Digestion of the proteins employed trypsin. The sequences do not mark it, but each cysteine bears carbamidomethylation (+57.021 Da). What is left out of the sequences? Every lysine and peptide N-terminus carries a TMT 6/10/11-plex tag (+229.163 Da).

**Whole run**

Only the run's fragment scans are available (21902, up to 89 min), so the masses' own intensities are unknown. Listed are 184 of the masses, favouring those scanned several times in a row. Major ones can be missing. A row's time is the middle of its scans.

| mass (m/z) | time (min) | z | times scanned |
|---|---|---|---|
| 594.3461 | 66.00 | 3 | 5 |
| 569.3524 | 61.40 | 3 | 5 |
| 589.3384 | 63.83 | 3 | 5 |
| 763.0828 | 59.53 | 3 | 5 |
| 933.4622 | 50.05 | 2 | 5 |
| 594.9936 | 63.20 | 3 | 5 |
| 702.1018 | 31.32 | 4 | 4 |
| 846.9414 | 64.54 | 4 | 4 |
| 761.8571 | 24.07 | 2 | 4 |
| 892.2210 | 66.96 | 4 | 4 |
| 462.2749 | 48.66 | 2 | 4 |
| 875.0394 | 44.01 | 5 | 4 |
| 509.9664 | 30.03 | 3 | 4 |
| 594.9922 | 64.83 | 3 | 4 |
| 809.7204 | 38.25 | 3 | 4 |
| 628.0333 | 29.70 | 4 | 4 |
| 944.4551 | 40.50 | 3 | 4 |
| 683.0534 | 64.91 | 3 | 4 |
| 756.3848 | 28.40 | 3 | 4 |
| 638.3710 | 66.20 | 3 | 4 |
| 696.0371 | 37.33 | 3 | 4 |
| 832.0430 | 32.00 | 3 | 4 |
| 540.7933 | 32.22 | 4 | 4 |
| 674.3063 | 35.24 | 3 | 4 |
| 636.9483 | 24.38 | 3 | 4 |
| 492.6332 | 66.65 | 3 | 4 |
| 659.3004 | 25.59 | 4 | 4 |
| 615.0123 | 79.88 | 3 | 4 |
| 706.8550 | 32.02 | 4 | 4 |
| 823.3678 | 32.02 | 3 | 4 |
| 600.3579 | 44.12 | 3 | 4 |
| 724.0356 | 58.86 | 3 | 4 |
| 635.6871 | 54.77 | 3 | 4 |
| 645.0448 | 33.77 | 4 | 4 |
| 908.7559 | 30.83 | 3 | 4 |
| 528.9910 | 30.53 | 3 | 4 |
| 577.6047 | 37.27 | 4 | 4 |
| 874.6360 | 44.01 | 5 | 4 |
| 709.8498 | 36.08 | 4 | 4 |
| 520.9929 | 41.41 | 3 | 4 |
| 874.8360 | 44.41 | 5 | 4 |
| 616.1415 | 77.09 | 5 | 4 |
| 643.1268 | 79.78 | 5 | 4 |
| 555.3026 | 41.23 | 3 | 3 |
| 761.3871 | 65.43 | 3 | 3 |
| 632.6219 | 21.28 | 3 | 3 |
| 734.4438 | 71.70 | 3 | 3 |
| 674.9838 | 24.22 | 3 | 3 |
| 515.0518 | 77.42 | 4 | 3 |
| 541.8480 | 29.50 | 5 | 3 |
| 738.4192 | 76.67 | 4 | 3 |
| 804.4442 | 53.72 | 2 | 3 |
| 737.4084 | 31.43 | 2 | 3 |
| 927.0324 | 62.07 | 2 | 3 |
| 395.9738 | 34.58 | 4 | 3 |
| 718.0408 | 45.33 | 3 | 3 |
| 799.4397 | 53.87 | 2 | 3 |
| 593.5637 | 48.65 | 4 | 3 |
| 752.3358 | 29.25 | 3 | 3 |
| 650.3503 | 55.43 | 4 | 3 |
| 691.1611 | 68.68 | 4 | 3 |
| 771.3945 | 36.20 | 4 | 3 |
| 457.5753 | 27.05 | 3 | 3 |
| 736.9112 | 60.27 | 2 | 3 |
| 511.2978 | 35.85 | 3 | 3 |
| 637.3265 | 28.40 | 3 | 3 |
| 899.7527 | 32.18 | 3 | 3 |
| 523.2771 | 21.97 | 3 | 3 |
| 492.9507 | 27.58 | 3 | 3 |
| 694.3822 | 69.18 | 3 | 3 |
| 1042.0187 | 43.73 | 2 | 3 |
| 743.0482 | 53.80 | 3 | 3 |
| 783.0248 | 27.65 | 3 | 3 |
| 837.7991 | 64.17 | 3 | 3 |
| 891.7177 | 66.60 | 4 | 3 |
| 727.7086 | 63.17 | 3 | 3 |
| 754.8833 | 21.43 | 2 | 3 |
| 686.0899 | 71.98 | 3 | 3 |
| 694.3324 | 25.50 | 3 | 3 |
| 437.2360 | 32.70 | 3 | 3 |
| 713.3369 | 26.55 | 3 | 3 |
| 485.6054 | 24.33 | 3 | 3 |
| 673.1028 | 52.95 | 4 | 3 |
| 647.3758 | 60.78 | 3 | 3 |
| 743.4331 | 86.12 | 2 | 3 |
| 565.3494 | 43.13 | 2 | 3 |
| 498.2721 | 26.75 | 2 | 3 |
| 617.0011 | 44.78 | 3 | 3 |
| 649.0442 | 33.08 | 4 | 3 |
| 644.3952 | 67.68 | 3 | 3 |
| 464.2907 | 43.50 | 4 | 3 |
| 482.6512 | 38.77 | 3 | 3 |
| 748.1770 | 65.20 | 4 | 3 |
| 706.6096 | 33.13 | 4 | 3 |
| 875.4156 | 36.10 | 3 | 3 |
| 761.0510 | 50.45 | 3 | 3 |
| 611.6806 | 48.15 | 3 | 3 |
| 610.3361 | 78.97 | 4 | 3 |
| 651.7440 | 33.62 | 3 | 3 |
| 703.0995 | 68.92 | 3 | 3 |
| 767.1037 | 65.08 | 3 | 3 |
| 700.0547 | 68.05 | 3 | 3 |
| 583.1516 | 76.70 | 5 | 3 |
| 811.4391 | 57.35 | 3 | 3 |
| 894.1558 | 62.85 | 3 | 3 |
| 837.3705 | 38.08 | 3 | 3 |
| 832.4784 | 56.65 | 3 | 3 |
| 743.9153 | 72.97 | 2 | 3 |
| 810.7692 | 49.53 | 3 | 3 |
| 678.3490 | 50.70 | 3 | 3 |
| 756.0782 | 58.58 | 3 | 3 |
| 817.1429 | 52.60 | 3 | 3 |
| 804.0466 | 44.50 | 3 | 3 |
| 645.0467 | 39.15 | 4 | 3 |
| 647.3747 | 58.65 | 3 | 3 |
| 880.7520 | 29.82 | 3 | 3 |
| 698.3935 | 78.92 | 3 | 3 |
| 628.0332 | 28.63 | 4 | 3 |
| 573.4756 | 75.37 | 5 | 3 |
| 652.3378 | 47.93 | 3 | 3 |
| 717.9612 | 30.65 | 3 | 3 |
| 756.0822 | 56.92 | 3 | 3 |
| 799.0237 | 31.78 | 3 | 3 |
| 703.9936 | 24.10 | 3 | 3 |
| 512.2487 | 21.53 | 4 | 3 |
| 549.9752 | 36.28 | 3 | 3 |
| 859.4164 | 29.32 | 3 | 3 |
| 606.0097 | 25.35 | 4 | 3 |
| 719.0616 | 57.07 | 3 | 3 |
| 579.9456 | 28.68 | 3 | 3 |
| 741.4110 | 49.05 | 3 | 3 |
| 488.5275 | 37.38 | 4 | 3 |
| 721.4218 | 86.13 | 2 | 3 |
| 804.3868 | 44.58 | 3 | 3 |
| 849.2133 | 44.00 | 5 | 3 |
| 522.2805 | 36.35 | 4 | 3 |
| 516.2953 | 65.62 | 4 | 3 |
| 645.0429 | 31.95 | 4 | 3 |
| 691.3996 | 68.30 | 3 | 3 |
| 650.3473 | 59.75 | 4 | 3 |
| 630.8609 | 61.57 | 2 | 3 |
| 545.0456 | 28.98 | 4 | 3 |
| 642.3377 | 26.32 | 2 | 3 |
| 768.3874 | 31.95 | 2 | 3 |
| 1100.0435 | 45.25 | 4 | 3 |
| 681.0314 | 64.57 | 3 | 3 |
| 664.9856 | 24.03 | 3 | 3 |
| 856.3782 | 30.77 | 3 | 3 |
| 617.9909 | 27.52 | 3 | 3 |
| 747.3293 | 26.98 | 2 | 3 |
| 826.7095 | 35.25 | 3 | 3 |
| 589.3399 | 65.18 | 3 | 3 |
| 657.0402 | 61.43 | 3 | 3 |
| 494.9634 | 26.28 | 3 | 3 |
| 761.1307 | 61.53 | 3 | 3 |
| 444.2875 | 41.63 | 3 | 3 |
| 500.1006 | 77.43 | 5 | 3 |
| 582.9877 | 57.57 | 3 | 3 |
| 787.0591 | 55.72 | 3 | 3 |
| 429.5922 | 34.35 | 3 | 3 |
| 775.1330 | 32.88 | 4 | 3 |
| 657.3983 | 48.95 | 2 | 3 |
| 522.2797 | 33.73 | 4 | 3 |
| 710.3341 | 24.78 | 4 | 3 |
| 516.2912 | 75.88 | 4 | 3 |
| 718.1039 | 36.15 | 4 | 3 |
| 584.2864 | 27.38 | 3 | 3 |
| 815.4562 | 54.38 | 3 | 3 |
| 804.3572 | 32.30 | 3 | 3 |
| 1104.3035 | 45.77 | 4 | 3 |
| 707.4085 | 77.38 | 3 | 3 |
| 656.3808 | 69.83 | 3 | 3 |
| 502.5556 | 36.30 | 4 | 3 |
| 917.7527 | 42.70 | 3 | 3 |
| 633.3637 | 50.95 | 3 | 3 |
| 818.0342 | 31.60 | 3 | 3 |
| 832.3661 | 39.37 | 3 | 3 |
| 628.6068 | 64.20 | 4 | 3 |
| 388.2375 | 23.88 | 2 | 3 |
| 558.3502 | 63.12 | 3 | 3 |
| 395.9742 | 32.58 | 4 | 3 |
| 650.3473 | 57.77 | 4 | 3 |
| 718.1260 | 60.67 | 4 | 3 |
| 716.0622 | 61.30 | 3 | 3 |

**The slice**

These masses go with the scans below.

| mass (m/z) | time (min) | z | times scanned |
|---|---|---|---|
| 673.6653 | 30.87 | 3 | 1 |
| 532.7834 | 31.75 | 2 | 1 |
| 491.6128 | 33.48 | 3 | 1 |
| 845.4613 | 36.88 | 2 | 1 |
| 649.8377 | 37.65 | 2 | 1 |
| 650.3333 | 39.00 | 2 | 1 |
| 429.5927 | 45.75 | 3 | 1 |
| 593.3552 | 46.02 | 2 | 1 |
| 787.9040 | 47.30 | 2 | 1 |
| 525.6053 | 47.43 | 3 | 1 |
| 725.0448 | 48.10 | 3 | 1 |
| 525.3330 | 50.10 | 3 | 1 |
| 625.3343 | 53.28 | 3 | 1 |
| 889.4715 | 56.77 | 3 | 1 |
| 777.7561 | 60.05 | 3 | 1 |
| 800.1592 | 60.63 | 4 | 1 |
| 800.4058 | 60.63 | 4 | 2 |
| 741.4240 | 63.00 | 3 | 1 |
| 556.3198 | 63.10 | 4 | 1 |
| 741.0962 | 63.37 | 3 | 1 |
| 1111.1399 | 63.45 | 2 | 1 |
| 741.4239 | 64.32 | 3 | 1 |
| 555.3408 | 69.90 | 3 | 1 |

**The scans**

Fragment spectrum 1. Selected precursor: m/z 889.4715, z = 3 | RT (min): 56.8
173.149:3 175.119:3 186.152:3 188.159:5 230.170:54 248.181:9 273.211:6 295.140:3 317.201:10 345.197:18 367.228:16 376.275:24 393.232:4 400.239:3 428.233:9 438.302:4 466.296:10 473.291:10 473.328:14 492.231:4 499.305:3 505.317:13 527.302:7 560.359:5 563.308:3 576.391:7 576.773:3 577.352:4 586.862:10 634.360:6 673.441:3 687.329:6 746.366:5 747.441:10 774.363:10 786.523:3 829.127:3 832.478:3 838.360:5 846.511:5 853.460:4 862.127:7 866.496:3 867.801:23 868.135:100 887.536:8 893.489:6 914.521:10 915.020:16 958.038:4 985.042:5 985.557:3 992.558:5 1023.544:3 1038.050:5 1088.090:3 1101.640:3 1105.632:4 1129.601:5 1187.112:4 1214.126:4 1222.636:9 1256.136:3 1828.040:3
Annotated peaks: {"y1 +K": 376.275, "y2 +E": 505.317, "y3 +E": 634.360, "y4 +L": 747.441, "y5 +V": 846.511, "y8²⁺ +AVR": 586.862, "y15": 1828.040, "y15²⁺": 914.521, "y16²⁺ +S": 958.038, "y17²⁺ +C": 1038.050, "b1 +D": 345.197, "b2 +M[+15.9949]": 492.231, "b5 +VCS": 838.360, "b2-CH4SO": 428.233, "b3-CH4SO": 527.302, "b4-CH4SO": 687.329, "b5-CH4SO": 774.363, "a1": 317.201, "a3": 563.308, "precursor-CH4SO³⁺": 867.801, "tag ion": 230.170, "precursor-CH4SO³⁺ 13C": 868.135, "y15²⁺ 13C": 915.020}
Proposed sequence: DM[+15.9949]VCSPGGTTIEAVRVLEEK at M+1
Confidence: secure

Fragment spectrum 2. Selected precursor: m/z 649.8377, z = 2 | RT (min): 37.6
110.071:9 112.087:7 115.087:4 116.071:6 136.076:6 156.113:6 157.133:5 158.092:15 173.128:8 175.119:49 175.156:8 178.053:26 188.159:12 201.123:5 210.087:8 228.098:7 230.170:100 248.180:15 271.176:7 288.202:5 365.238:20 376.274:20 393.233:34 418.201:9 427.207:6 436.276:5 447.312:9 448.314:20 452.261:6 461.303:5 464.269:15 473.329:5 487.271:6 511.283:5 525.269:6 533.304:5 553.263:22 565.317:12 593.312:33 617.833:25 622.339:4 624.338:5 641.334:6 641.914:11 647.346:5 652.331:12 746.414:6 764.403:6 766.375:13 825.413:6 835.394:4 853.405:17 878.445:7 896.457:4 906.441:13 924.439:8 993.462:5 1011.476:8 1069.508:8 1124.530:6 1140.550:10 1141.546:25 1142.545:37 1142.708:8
Annotated peaks: {"y1 +R": 175.119, "y2 +L": 288.202, "y5 +SAS": 533.304, "y6 +N": 647.346, "y7 +V": 746.414, "y8 +C": 906.441, "b1 +Y": 393.233, "b2 +C": 553.263, "b3 +V": 652.331, "b4 +N": 766.375, "b5 +S": 853.405, "b6 +A": 924.439, "b7 +S": 1011.476, "y1-NH3": 158.092, "y2-NH3": 271.176, "b5-H2O": 835.394, "b7-H2O": 993.462, "a1": 365.238, "a2": 525.269, "a3": 624.338, "a5": 825.413, "Imm-R-NH3": 112.087, "Imm-Y": 136.076, "tag ion": 230.170}
Proposed sequence: YCVNSASLR
Confidence: secure

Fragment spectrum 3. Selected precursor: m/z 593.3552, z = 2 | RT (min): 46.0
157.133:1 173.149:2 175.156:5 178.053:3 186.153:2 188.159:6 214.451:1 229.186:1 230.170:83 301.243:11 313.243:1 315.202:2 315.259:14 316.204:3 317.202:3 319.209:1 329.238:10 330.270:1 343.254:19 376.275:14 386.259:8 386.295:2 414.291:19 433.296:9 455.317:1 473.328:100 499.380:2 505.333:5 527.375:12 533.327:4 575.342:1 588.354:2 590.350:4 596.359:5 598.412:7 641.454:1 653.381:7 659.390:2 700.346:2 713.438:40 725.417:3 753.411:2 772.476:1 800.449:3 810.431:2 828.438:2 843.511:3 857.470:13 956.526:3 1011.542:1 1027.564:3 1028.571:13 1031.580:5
Annotated peaks: {"y1 +K": 376.275, "y2 +G": 433.296, "y3 +Y": 596.359, "y4 +G": 653.381, "y5 +F": 800.449, "y6 +G": 857.470, "b1 +V": 329.238, "b2 +G": 386.259, "b3 +F": 533.327, "b4 +G": 590.350, "b5 +Y": 753.411, "b6 +G": 810.431, "a1": 301.243, "a3": 505.333, "a5": 725.417, "tag ion": 230.170}
Proposed sequence: VGFGYGK
Confidence: secure

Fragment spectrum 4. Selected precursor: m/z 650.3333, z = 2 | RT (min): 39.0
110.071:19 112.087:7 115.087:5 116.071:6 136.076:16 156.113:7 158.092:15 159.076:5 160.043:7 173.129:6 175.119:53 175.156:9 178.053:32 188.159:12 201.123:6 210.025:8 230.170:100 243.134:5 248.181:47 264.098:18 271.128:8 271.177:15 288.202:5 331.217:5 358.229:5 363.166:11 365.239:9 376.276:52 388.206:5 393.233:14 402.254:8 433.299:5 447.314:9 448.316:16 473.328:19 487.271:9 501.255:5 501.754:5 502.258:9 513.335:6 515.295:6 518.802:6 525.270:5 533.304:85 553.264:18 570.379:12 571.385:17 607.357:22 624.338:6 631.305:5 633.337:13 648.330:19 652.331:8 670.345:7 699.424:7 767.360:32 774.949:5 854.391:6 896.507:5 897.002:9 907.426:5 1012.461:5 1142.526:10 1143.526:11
Relative to scan 2, the neutral mass is about 0.99 Da heavier. Shared peaks include that scan's b1, b2, b3, y1, y2 and y5. Shifted by that mass: scan 2's b4 to 767.360, b5 to 854.391, b7 to 1012.461, y6 to 648.330, y8 to 907.426.
Annotated peaks: {"y1 +R": 175.119, "y2 +L": 288.202, "y5 +SAS": 533.304, "y6 +N[+0.9840]": 648.330, "y8 +CV": 907.426, "b1 +Y": 393.233, "b2 +C": 553.264, "b3 +V": 652.331, "b4 +N[+0.9840]": 767.360, "b5 +S": 854.391, "b7 +AS": 1012.461, "y1-NH3": 158.092, "y2-NH3": 271.177, "y5-H2O": 515.295, "y6-NH3": 631.305, "a1": 365.239, "a2": 525.270, "a3": 624.338, "Imm-R-NH3": 112.087, "Imm-Y": 136.076, "tag ion": 230.170}
Proposed sequence: YCVN[+0.9840]SASLR
Confidence: secure

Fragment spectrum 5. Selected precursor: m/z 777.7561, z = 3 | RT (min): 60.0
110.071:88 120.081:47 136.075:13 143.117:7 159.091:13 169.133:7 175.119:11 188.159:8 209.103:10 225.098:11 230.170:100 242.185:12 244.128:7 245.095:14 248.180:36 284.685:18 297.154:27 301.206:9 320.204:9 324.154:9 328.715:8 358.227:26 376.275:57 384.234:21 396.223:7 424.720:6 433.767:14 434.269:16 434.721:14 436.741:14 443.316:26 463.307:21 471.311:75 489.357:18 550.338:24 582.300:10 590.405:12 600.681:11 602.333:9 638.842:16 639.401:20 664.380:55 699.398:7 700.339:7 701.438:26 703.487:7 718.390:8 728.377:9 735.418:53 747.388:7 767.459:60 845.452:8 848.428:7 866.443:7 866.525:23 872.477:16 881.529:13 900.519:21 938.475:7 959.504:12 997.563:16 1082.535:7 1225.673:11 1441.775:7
Annotated peaks: {"y1 +K": 376.275, "y2 +S": 463.307, "y3 +S": 550.338, "y4 +N": 664.380, "y5 +A": 735.418, "y6 +H": 872.477, "y6²⁺": 436.741, "y7 +S": 959.504, "b1 +A": 301.206, "b2 +G": 358.227, "b3 +L": 471.311, "b5 +PA": 639.401, "b6 +Q": 767.459, "b7 +V": 866.525, "b8 +M": 997.563, "b10 +ID": 1225.673, "y5-NH3": 718.390, "b12-H2O": 1441.775, "a3": 443.316, "internal HA": 209.103, "internal SH": 225.098, "internal PAQ": 297.154, "internal PAQV": 396.223, "Imm-H": 110.071, "Imm-F": 120.081, "tag ion": 230.170}
Proposed sequence: AGLPAQVMIDFSHANSSK
Confidence: secure

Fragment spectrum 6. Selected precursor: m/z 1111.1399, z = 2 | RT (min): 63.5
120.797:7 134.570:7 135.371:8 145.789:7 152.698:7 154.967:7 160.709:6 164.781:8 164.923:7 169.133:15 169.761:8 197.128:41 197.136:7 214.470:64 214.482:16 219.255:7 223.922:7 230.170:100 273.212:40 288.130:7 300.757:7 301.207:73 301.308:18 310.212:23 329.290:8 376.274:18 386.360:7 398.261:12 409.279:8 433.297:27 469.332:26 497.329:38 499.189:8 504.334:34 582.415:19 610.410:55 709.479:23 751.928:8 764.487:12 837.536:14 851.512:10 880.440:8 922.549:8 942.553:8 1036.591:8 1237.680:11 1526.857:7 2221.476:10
Annotated peaks: {"y1 +K": 376.274, "y2 +G": 433.297, "y3 +A": 504.334, "y5 +FI": 764.487, "y6 +S": 851.512, "y7 +A": 922.549, "y9 +GG": 1036.591, "y11 +SN": 1237.680, "b1 +A": 301.207, "b2 +P": 398.261, "b3 +V": 497.329, "b4 +I": 610.410, "b5 +V": 709.479, "b6 +Q": 837.536, "a1": 273.212, "a3": 469.332, "a4": 582.415, "internal PV-CO": 169.133, "internal PV": 197.128, "internal PVI": 310.212, "internal PVIV": 409.279, "tag ion": 230.170}
Proposed sequence: APVIVQFSNGGASFIAGK
Confidence: secure

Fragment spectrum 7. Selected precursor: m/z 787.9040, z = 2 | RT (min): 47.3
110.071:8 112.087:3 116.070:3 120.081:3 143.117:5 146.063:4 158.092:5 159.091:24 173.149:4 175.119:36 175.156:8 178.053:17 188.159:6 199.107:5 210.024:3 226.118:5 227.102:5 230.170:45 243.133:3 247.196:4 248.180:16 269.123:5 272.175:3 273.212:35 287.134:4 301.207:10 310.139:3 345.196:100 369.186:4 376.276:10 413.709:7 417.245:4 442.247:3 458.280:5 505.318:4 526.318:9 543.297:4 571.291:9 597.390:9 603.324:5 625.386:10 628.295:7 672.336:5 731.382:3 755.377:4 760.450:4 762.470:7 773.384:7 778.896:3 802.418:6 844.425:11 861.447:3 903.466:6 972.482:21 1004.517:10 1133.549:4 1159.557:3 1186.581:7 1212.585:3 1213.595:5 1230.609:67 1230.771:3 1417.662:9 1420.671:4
Annotated peaks: {"y1 +R": 175.119, "y3 +IE": 417.245, "y4 +W": 603.324, "y5 +Q": 731.382, "y6 +A": 802.418, "y7 +T": 903.466, "y8 +T": 1004.517, "y9 +E": 1133.549, "y10 +P": 1230.609, "b1 +D": 345.196, "b2 +P": 442.247, "b3 +E": 571.291, "b4 +T": 672.336, "b5 +T": 773.384, "b6 +A": 844.425, "b7 +Q": 972.482, "y1-NH3": 158.092, "y2-NH3": 287.134, "b5-H2O": 755.377, "a3": 543.297, "precursor-H2O²⁺": 778.896, "internal PE-CO": 199.107, "internal PE": 227.102, "internal IE": 243.133, "internal PETTAQ": 628.295, "Imm-R-NH3": 112.087, "Imm-W": 159.091, "tag ion": 230.170}
Proposed sequence: DPETTAQWIER
Confidence: secure

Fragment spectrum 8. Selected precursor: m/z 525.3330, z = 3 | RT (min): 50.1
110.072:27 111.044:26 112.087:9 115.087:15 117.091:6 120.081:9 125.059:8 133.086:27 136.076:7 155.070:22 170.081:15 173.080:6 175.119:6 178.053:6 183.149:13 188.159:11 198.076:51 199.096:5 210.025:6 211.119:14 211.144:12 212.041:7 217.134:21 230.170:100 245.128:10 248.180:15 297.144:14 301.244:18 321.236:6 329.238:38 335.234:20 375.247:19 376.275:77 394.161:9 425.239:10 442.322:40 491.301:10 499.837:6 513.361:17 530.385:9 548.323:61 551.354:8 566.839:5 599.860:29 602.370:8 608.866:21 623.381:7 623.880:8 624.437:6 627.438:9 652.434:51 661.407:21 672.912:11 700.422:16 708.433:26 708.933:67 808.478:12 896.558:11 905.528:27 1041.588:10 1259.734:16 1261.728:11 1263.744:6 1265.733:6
Annotated peaks: {"y1 +K": 376.275, "y2 +D": 491.301, "y3 +G": 548.323, "y4 +I": 661.407, "y5 +F": 808.478, "y6 +P": 905.528, "y8²⁺ +AR": 566.839, "y9²⁺ +I": 623.381, "b1 +V": 329.238, "b2 +I": 442.322, "b3 +A": 513.361, "b4²⁺ +R": 335.234, "b9²⁺": 599.860, "b4-NH3": 652.434, "b5-NH3²⁺": 375.247, "b6-NH3": 896.558, "a1": 301.244, "Imm-R-NH3": 112.087, "Imm-F": 120.081, "tag ion": 230.170, "y9²⁺ 13C": 623.880}
Proposed sequence: VIARPFIGDK
Confidence: secure

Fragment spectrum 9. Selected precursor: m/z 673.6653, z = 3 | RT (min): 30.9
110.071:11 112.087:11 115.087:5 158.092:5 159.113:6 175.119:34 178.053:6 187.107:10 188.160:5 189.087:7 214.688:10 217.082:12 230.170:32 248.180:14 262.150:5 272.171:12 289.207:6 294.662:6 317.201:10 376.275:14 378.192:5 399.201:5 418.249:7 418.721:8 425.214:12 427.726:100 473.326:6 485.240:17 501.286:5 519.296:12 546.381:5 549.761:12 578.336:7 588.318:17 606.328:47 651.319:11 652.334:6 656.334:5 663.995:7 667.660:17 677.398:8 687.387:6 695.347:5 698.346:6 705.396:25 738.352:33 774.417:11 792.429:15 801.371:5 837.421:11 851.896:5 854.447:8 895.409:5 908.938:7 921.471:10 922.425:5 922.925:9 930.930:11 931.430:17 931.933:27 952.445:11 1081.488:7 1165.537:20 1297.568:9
Annotated peaks: {"y1 +R": 175.119, "y2 +S": 262.150, "y3 +Y": 425.214, "y6²⁺ +SSR": 378.192, "y7 +V": 854.447, "y7²⁺": 427.726, "y8²⁺ +D": 485.240, "y9²⁺ +E": 549.761, "y14²⁺": 801.371, "y15²⁺ +T": 851.896, "b1 +S": 317.201, "b2 +T": 418.249, "b3 +T": 519.296, "b4 +S": 606.328, "b5 +V": 705.396, "b6 +S": 792.429, "b7 +E": 921.471, "b9 +ED": 1165.537, "y1-NH3": 158.092, "y5-NH3": 651.319, "y6-NH3": 738.352, "y7-NH3": 837.421, "y7-H2O²⁺": 418.721, "y8-NH3": 952.445, "y9-NH3": 1081.488, "y11-NH3": 1297.568, "b3-H2O": 501.286, "b4-H2O": 588.318, "b5-H2O": 687.387, "b6-H2O": 774.417, "a1": 289.207, "a4": 578.336, "a5": 677.398, "precursor-H2O³⁺": 667.660, "internal SV-CO": 159.113, "internal SV": 187.107, "internal TS": 189.087, "internal SE": 217.082, "Imm-R-NH3": 112.087, "tag ion": 230.170}
Proposed sequence: STTSVSEEDVSSRYSR
Confidence: secure

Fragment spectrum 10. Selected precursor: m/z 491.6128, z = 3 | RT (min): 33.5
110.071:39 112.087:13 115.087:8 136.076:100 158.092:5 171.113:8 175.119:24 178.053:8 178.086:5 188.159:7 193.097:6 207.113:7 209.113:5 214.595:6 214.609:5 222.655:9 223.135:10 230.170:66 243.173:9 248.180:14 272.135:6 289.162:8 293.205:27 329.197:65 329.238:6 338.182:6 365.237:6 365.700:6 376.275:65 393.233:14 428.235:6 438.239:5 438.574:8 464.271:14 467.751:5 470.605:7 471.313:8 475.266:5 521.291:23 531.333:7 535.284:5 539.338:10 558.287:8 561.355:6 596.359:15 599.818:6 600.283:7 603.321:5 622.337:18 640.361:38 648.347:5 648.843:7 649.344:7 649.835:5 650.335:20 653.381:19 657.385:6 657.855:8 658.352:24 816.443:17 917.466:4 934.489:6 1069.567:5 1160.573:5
Annotated peaks: {"y1 +K": 376.275, "y2 +Y": 539.338, "y3 +G": 596.359, "y4 +G": 653.381, "y5 +Y": 816.443, "b1 +V": 329.238, "b2²⁺ +R": 243.173, "b4 +GD": 657.385, "b4²⁺": 329.197, "b7 +YGG": 934.489, "b7²⁺": 467.751, "b4-NH3": 640.361, "b7-NH3": 917.466, "Imm-R-NH3": 112.087, "Imm-Y": 136.076, "tag ion": 230.170}
Proposed sequence: VRGDYGGYK
Confidence: secure

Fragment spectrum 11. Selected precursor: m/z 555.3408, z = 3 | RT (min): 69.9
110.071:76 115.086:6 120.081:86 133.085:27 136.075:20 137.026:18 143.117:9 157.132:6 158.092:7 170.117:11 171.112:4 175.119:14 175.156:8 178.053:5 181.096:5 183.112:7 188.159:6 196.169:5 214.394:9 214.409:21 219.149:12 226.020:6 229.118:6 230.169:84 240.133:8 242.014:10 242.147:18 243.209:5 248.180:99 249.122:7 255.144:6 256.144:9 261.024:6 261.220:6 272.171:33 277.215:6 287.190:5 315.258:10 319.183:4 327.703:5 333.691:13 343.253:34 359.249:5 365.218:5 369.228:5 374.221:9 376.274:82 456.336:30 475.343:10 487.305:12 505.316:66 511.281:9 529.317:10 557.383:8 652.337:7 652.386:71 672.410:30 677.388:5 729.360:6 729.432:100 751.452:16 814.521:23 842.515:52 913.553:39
Annotated peaks: {"y1 +K": 376.274, "y2 +E": 505.316, "y3 +F": 652.386, "y4 +V": 751.452, "b1 +L": 343.253, "b2 +I": 456.336, "b3 +T": 557.383, "b4 +D": 672.410, "b5 +G": 729.432, "b6 +L": 842.515, "b7 +A": 913.553, "y1-NH3": 359.249, "y2-H2O": 487.305, "a1": 315.258, "a6": 814.521, "internal GL-CO": 143.117, "internal GL": 171.112, "internal GLA": 242.147, "Imm-F": 120.081, "tag ion": 230.169}
Proposed sequence: LITDGLAVFEK
Confidence: secure

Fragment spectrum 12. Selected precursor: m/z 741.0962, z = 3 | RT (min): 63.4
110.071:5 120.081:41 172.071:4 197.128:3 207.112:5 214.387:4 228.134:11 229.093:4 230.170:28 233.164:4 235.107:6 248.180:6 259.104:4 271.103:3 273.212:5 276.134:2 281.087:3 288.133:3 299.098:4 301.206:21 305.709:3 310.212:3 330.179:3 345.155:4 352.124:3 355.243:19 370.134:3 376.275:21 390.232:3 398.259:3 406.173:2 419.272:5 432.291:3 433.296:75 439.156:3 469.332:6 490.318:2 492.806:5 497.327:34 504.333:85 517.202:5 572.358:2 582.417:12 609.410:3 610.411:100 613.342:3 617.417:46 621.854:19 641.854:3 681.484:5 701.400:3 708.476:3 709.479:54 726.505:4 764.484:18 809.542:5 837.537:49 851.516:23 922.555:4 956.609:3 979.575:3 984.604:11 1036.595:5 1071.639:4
The same neutral mass as scan 6, at another charge and at about the same time. Shared peaks include scan 6's b6, y1, y2, y3, y5, y6, y7 and y9.
Annotated peaks: {"y1 +K": 376.275, "y2 +G": 433.296, "y3 +A": 504.333, "y4 +I": 617.417, "y5 +F": 764.484, "y6 +S": 851.516, "y7 +A": 922.555, "y8 +G": 979.575, "y9 +G": 1036.595, "b1 +A": 301.206, "b2 +P": 398.259, "b3 +V": 497.327, "b4 +I": 610.411, "b5 +V": 709.479, "b6 +Q": 837.537, "b7 +F": 984.604, "b8 +S": 1071.639, "a1": 273.212, "a3": 469.332, "a4": 582.417, "a5": 681.484, "a6": 809.542, "a7": 956.609, "internal NG": 172.071, "internal PV": 197.128, "internal FS-CO": 207.112, "internal VQ": 228.134, "internal NGG": 229.093, "internal FS": 235.107, "internal SNG": 259.104, "internal QF": 276.134, "internal PVI": 310.212, "internal FSNG": 406.173, "Imm-F": 120.081, "tag ion": 230.170}
Proposed sequence: APVIVQFSNGGASFIAGK
Confidence: secure

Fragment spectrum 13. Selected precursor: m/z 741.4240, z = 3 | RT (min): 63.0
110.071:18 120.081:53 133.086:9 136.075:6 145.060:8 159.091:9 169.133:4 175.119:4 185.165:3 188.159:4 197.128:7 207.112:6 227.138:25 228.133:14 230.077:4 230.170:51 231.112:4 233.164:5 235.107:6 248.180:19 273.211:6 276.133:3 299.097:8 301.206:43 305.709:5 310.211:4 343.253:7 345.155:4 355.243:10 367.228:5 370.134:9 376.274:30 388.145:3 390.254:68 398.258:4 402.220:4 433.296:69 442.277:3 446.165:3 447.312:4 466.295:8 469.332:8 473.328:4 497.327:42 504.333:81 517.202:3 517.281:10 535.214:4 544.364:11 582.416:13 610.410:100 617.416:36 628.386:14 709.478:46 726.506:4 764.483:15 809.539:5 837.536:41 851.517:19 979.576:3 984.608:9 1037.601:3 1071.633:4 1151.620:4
Against scan 12, the neutral mass is about 0.98 Da heavier. The peaks in common include scan 12's b8, y1, y2, y3, y4, y5, y6 and y8.
Annotated peaks: {"y1 +K": 376.274, "y2 +G": 433.296, "y3 +A": 504.333, "y4 +I": 617.416, "y5 +F": 764.483, "y6 +S": 851.517, "y8 +GA": 979.576, "y10 +N[+0.9840]G": 1151.620, "b1 +A": 301.206, "b2 +P": 398.258, "b3 +V": 497.327, "b4 +I": 610.410, "b5 +V": 709.478, "b6 +Q": 837.536, "b7 +F": 984.608, "b8 +S": 1071.633, "a1": 273.211, "a3": 469.332, "a4": 582.416, "a6": 809.539, "internal PV-CO": 169.133, "internal PV": 197.128, "internal FS-CO": 207.112, "internal VQ": 228.133, "internal N[+0.9840]GG": 230.077, "internal FS": 235.107, "internal QF": 276.133, "internal PVI": 310.211, "Imm-F": 120.081, "tag ion": 230.170}
Proposed sequence: APVIVQFSN[+0.9840]GGASFIAGK
Confidence: probable

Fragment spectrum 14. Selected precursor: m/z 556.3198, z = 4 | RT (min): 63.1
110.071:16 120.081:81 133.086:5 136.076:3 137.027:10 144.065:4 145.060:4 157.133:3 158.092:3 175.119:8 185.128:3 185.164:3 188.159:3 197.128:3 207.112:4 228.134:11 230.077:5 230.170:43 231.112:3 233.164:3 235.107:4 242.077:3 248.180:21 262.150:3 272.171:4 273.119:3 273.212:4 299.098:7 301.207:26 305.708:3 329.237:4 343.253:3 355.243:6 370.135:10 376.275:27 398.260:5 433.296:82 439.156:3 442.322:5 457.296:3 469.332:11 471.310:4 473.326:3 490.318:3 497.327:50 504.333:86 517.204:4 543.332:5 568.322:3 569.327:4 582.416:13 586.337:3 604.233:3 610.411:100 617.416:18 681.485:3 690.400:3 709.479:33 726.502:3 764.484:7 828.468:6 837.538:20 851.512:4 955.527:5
The same neutral mass as scan 13, in a different charge state and at about the same time. The peaks in common include scan 13's b5, b6, y1, y2, y3, y4, y5 and y6.
Annotated peaks: {"y1 +K": 376.275, "y2 +G": 433.296, "y3 +A": 504.333, "y4 +I": 617.416, "y5 +F": 764.484, "y6 +S": 851.512, "b1 +A": 301.207, "b2 +P": 398.260, "b3 +V": 497.327, "b4 +I": 610.411, "b5 +V": 709.479, "b6 +Q": 837.538, "a1": 273.212, "a3": 469.332, "a4": 582.416, "a5": 681.485, "internal IA-CO": 157.133, "internal IA": 185.128, "internal PV": 197.128, "internal FS-CO": 207.112, "internal VQ": 228.134, "internal N[+0.9840]GG": 230.077, "internal FS": 235.107, "internal GGAS": 273.119, "Imm-F": 120.081, "tag ion": 230.170}
Proposed sequence: APVIVQFSN[+0.9840]GGASFIAGK
Confidence: probable

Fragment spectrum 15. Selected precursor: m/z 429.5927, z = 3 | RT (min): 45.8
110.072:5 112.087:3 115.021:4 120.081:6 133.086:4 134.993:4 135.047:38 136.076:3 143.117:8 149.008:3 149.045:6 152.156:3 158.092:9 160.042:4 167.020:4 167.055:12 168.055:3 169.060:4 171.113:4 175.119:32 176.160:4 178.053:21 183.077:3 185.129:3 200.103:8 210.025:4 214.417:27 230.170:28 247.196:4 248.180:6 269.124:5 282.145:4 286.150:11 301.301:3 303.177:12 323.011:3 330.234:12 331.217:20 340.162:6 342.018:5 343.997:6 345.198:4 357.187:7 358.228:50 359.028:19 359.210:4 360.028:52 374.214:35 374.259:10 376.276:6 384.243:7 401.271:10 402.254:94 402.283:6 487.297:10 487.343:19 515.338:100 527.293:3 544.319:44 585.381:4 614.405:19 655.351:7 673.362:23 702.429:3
Annotated peaks: {"y1 +R": 175.119, "y2 +Q": 303.177, "y3 +A": 374.214, "y4 +L": 487.297, "y5 +G": 544.319, "y6 +E": 673.362, "b1 +T": 331.217, "b2 +A": 402.254, "b3 +I": 515.338, "b4 +V": 614.405, "y1-NH3": 158.092, "y2-NH3": 286.150, "y3-NH3": 357.187, "y5-NH3": 527.293, "y6-H2O": 655.351, "b2-H2O": 384.243, "a2": 374.259, "a3": 487.343, "internal GL-CO": 143.117, "internal GL": 171.113, "internal AI": 185.129, "internal AQ": 200.103, "Imm-R-NH3": 112.087, "tag ion": 230.170}
Proposed sequence: TAIVEGLAQR
Confidence: secure

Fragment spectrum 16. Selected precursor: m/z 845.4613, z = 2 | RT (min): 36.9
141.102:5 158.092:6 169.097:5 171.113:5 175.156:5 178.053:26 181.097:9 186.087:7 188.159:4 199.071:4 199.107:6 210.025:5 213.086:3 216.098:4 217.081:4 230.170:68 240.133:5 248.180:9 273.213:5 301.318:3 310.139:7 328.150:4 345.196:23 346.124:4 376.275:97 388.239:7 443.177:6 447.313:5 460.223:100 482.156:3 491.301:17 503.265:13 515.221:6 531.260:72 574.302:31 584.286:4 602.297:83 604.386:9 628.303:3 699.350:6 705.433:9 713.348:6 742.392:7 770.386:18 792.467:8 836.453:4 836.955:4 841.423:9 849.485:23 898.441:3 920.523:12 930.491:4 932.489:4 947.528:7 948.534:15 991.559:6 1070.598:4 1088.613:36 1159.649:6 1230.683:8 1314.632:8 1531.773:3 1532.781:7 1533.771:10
Annotated peaks: {"y1 +K": 376.275, "y2 +D": 491.301, "y3 +L": 604.386, "y4 +T": 705.433, "y5 +S": 792.467, "y6 +G": 849.485, "y7 +A": 920.523, "y8 +A": 991.559, "y9 +P": 1088.613, "y10 +A": 1159.649, "y11 +A": 1230.683, "b1 +D": 345.196, "b2 +D": 460.223, "b3 +A": 531.260, "b4 +A": 602.297, "b5 +P": 699.350, "b6 +A": 770.386, "b7 +A": 841.423, "b8 +G": 898.441, "b12": 1314.632, "y9-H2O": 1070.598, "b4-H2O": 584.286, "a3": 503.265, "a4": 574.302, "a6": 742.392, "precursor-H2O²⁺": 836.453, "internal AP-CO": 141.102, "internal AP": 169.097, "internal AGS": 216.098, "internal AAP": 240.133, "tag ion": 230.170, "precursor-H2O²⁺ 13C": 836.955}
Proposed sequence: DDAAPAAGSTLDK
Confidence: probable

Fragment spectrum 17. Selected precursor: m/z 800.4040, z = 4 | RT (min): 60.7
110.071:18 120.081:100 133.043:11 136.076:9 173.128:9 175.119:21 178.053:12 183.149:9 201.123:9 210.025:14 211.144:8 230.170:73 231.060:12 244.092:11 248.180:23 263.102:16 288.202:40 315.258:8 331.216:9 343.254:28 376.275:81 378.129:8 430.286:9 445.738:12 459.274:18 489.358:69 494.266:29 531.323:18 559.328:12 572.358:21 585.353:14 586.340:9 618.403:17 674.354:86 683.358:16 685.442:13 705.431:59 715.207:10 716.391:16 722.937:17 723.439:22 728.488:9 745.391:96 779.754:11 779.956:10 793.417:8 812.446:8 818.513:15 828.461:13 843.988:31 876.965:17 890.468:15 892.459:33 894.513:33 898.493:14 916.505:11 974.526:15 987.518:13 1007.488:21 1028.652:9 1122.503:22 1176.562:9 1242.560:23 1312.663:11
Annotated peaks: {"y1 +K": 376.275, "y2 +L": 489.358, "y3 +E": 618.403, "y4 +S": 705.431, "y5 +I": 818.513, "y7 +PL": 1028.652, "y10²⁺ +PRY": 722.937, "y11²⁺ +N": 779.956, "y13²⁺ +GA": 843.988, "y14²⁺ +T": 894.513, "y15²⁺ +C": 974.526, "b1 +L": 343.254, "b2 +S": 430.286, "b3 +E": 559.328, "b4 +D": 674.354, "b5 +A": 745.391, "b6 +F": 892.459, "b7 +D": 1007.488, "b8 +D": 1122.503, "a1": 315.258, "internal IS-CO": 173.128, "internal PL-CO": 183.149, "internal IS": 201.123, "internal PL": 211.144, "internal DD": 231.060, "internal FD": 263.102, "internal FDD": 378.129, "Imm-F": 120.081, "Imm-C(cam)": 133.043, "Imm-Y": 136.076, "tag ion": 230.170, "y10²⁺ 13C": 723.439}
Proposed sequence: LSEDAFDDQ[+0.9840]CTGANPRYPLISELK
Confidence: favoured
Could also be: LSEDAFDDQCTGANPRYPLISELK at M+1 (outside chance)
Either deamidation, or the instrument picked a heavier isotope.

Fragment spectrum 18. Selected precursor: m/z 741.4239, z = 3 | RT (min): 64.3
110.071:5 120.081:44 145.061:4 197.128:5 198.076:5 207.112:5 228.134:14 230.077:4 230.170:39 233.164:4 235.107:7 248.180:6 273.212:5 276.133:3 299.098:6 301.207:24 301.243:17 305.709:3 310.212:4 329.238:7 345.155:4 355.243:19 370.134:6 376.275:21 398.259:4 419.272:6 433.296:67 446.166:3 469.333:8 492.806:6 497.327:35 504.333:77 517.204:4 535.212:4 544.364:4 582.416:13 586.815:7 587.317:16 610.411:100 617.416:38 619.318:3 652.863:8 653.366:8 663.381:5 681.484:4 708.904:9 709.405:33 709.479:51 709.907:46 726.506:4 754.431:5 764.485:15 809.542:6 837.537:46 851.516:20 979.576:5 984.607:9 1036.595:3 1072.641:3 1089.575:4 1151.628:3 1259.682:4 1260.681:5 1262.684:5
Same neutral mass as scan 14, in a different charge state. Shared peaks include scan 14's b5, b6, y1, y2, y3, y4, y5 and y6.
Annotated peaks: {"y1 +K": 376.275, "y2 +G": 433.296, "y3 +A": 504.333, "y4 +I": 617.416, "y5 +F": 764.485, "y6 +S": 851.516, "y8 +GA": 979.576, "y9 +G": 1036.595, "y10 +N[+0.9840]": 1151.628, "b1 +A": 301.207, "b2 +P": 398.259, "b3 +V": 497.327, "b4 +I": 610.411, "b5 +V": 709.479, "b6 +Q": 837.537, "b7 +F": 984.607, "a1": 273.212, "a3": 469.333, "a4": 582.416, "a5": 681.484, "a6": 809.542, "internal PV": 197.128, "internal FS-CO": 207.112, "internal VQ": 228.134, "internal N[+0.9840]GG": 230.077, "internal FS": 235.107, "internal QF": 276.133, "internal PVI": 310.212, "Imm-F": 120.081, "tag ion": 230.170}
Proposed sequence: APVIVQFSN[+0.9840]GGASFIAGK
Confidence: secure

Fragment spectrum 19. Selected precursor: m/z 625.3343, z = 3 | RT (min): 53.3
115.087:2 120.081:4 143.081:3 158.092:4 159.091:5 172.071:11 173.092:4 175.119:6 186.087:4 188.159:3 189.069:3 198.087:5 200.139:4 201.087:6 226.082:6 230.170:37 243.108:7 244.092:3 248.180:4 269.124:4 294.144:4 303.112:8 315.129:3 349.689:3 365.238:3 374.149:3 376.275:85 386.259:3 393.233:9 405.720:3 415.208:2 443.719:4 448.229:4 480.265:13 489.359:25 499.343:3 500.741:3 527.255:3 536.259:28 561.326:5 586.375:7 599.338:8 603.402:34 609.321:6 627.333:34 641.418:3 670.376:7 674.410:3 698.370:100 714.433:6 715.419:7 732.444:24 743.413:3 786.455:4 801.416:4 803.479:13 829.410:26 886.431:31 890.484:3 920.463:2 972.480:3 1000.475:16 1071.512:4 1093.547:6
Annotated peaks: {"y1 +K": 376.275, "y2 +I": 489.359, "y3 +N": 603.402, "y4 +E": 732.444, "y5 +A": 803.479, "b1 +Y": 393.233, "b2 +S": 480.265, "b3 +F": 627.333, "b4 +A": 698.370, "b5 +M": 829.410, "b6 +G": 886.431, "b7 +N": 1000.475, "b8 +A": 1071.512, "y3-NH3": 586.375, "y4-H2O": 714.433, "y4-NH3": 715.419, "y5-NH3": 786.455, "b3-H2O": 609.321, "a1": 365.238, "a3": 599.338, "a4": 670.376, "a5": 801.416, "a7": 972.480, "internal AA-CO": 115.087, "internal AA": 143.081, "internal NA-CO": 158.092, "internal GN": 172.071, "internal AE-CO": 173.092, "internal NA": 186.087, "internal MG": 189.069, "internal AE": 201.087, "internal EN-H2O": 226.082, "internal GNA": 243.108, "internal EN": 244.092, "internal MGN": 303.112, "internal AEN": 315.129, "internal AMGN": 374.149, "Imm-F": 120.081, "tag ion": 230.170}
Proposed sequence: YSFAMGNAAENIK
Confidence: secure
Probable co-eluting peptide: TVMLESWR (2+, m/z 625.84): y1 175.119, y3 448.229, b3 561.326, b4 674.410, b6 890.484, y7 920.463

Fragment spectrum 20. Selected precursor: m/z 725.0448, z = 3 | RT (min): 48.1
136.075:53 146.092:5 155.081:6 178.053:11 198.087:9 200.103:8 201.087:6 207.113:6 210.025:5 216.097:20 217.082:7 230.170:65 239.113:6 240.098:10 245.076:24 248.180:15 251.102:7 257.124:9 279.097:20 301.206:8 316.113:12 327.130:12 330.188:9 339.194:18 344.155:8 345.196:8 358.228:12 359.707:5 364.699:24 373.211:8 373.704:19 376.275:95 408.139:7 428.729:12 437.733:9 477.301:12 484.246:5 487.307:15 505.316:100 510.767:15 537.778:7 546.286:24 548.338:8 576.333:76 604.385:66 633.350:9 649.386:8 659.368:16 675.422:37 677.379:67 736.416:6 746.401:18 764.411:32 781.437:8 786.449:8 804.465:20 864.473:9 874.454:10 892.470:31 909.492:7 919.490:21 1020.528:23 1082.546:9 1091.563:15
Annotated peaks: {"y1 +K": 376.275, "y2 +E": 505.316, "y3 +V": 604.385, "y4 +A": 675.422, "y5 +E": 804.465, "y6 +D": 919.490, "y7 +Y": 1082.546, "b1 +A": 301.206, "b2 +G": 358.228, "b4 +FA": 576.333, "b5 +T": 677.379, "b6 +S": 764.411, "b7 +Q": 892.470, "b8 +Q": 1020.528, "b9 +A": 1091.563, "y2-H2O": 487.307, "y5-H2O": 786.449, "b5-H2O": 659.368, "b6-H2O": 746.401, "b7-H2O": 874.454, "a3": 477.301, "a4": 548.338, "a5": 649.386, "a6": 736.416, "a7": 864.473, "internal SQ-H2O": 198.087, "internal QA": 200.103, "internal EA": 201.087, "internal SQ": 216.097, "internal DE-CO": 217.082, "internal DE": 245.076, "internal YD-CO": 251.102, "internal QQ": 257.124, "internal YD": 279.097, "internal DEA": 316.113, "internal SQQ": 344.155, "internal YDE": 408.139, "Imm-Y": 136.075, "tag ion": 230.170}
Proposed sequence: AGFATSQQAYDEAVEK
Confidence: secure

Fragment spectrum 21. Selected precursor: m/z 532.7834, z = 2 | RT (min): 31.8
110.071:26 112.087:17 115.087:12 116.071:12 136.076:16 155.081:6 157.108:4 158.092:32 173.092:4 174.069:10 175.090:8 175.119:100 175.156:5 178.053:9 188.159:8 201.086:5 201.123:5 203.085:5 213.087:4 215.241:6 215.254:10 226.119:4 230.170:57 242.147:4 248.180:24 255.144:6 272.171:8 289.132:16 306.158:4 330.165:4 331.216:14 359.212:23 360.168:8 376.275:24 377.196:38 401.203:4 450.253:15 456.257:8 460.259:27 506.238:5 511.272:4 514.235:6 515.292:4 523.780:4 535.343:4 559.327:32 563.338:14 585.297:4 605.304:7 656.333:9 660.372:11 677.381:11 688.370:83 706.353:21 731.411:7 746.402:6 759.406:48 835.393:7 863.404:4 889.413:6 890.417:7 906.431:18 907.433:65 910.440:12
Annotated peaks: {"y1 +R": 175.119, "y2 +M": 306.158, "y3 +A": 377.196, "y4 +E": 506.238, "y5 +V": 605.304, "y6 +T": 706.353, "b1 +E": 359.212, "b2 +T": 460.259, "b3 +V": 559.327, "b4 +E": 688.370, "b5 +A": 759.406, "y1-H2O": 157.108, "y1-NH3": 158.092, "y2-NH3": 289.132, "y3-NH3": 360.168, "a1": 331.216, "a4": 660.372, "a5": 731.411, "precursor-H2O²⁺": 523.780, "internal EA-CO": 173.092, "internal AM-CO": 175.090, "internal EA": 201.086, "internal TV": 201.123, "internal AM": 203.085, "internal TVE": 330.165, "internal TVEA": 401.203, "Imm-R-NH3": 112.087, "tag ion": 230.170}
Proposed sequence: ETVEAMR
Confidence: secure

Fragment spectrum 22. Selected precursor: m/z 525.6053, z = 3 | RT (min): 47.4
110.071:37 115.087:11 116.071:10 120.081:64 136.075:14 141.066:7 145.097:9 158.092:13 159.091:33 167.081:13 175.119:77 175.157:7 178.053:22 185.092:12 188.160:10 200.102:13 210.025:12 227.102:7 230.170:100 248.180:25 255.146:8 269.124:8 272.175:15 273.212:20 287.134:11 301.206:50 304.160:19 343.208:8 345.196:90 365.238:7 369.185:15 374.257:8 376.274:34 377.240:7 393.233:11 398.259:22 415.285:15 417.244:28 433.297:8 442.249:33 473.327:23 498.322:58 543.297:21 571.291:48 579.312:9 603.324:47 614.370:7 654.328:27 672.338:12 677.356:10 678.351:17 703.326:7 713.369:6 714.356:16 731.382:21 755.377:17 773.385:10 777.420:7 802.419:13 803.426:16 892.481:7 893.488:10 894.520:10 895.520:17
Same neutral mass as scan 7, at another charge and at about the same time. Recurring here: that scan's b3, b4, b5, y1, y3, y4, y5 and y6.
Annotated peaks: {"y1 +R": 175.119, "y2 +E": 304.160, "y3 +I": 417.244, "y4 +W": 603.324, "y5 +Q": 731.382, "y6 +A": 802.419, "b1 +D": 345.196, "b2 +P": 442.249, "b3 +E": 571.291, "b4 +T": 672.338, "b5 +T": 773.385, "y1-NH3": 158.092, "y2-NH3": 287.134, "y5-H2O": 713.369, "y5-NH3": 714.356, "b4-H2O": 654.328, "b5-H2O": 755.377, "a3": 543.297, "internal AQ": 200.102, "internal PE": 227.102, "Imm-W": 159.091, "tag ion": 230.170}
Proposed sequence: DPETTAQWIER
Confidence: secure

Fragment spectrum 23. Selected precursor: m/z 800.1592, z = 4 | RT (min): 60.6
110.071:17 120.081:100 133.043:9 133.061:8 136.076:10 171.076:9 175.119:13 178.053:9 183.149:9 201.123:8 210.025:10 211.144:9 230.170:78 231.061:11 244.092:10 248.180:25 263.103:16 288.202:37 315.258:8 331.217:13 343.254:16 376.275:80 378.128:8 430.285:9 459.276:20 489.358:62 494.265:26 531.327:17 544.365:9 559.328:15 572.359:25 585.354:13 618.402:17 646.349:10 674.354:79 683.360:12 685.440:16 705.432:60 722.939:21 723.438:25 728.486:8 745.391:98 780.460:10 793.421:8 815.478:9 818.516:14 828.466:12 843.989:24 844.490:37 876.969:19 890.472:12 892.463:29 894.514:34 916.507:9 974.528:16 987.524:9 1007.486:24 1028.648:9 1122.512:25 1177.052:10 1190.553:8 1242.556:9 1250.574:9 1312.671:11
Annotated peaks: {"y1 +K": 376.275, "y2 +L": 489.358, "y3 +E": 618.402, "y4 +S": 705.432, "y5 +I": 818.516, "y7 +PL": 1028.648, "y10²⁺ +PRY": 722.939, "y12²⁺ +AN": 815.478, "y13²⁺ +G": 843.989, "y14²⁺ +T": 894.514, "y15²⁺ +C": 974.528, "b1 +L": 343.254, "b2 +S": 430.285, "b3 +E": 559.328, "b4 +D": 674.354, "b5 +A": 745.391, "b6 +F": 892.463, "b7 +D": 1007.486, "b8 +D": 1122.512, "b9 +Q": 1250.574, "b19²⁺": 1190.553, "a1": 315.258, "internal PL-CO": 183.149, "internal IS": 201.123, "internal PL": 211.144, "internal DD": 231.061, "internal DQ": 244.092, "internal FD": 263.103, "internal FDD": 378.128, "Imm-F": 120.081, "Imm-C(cam)": 133.043, "Imm-Y": 136.076, "tag ion": 230.170, "y10²⁺ 13C": 723.438, "y13²⁺ 13C": 844.490}
Proposed sequence: LSEDAFDDQCTGANPRYPLISELK
Confidence: secure

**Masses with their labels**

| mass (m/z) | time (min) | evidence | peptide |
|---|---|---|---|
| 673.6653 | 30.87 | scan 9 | STTSVSEEDVSSRYSR |
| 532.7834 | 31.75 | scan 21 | ETVEAMR |
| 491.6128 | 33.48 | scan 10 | VRGDYGGYK |
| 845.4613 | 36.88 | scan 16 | DDAAPAAGSTLDK |
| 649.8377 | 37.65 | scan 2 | YCVNSASLR |
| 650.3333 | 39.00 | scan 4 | YCVN[+0.9840]SASLR |
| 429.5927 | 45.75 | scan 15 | TAIVEGLAQR |
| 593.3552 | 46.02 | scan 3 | VGFGYGK |
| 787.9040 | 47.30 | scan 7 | DPETTAQWIER |
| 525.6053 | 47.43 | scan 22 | DPETTAQWIER |
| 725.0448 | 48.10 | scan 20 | AGFATSQQAYDEAVEK |
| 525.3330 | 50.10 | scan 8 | VIARPFIGDK |
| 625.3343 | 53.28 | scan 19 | YSFAMGNAAENIK |
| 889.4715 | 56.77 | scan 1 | DM[+15.9949]VCSPGGTTIEAVRVLEEK at M+1 |
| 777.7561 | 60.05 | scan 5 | AGLPAQVMIDFSHANSSK |
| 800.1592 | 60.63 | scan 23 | LSEDAFDDQCTGANPRYPLISELK |
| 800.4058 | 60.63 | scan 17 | LSEDAFDDQ[+0.9840]CTGANPRYPLISELK (uncertain) |
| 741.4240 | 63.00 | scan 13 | APVIVQFSN[+0.9840]GGASFIAGK |
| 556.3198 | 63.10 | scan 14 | APVIVQFSN[+0.9840]GGASFIAGK |
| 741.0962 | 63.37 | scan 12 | APVIVQFSNGGASFIAGK |
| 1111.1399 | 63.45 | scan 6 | APVIVQFSNGGASFIAGK |
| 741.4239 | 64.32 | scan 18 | APVIVQFSN[+0.9840]GGASFIAGK |
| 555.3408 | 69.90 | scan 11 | LITDGLAVFEK |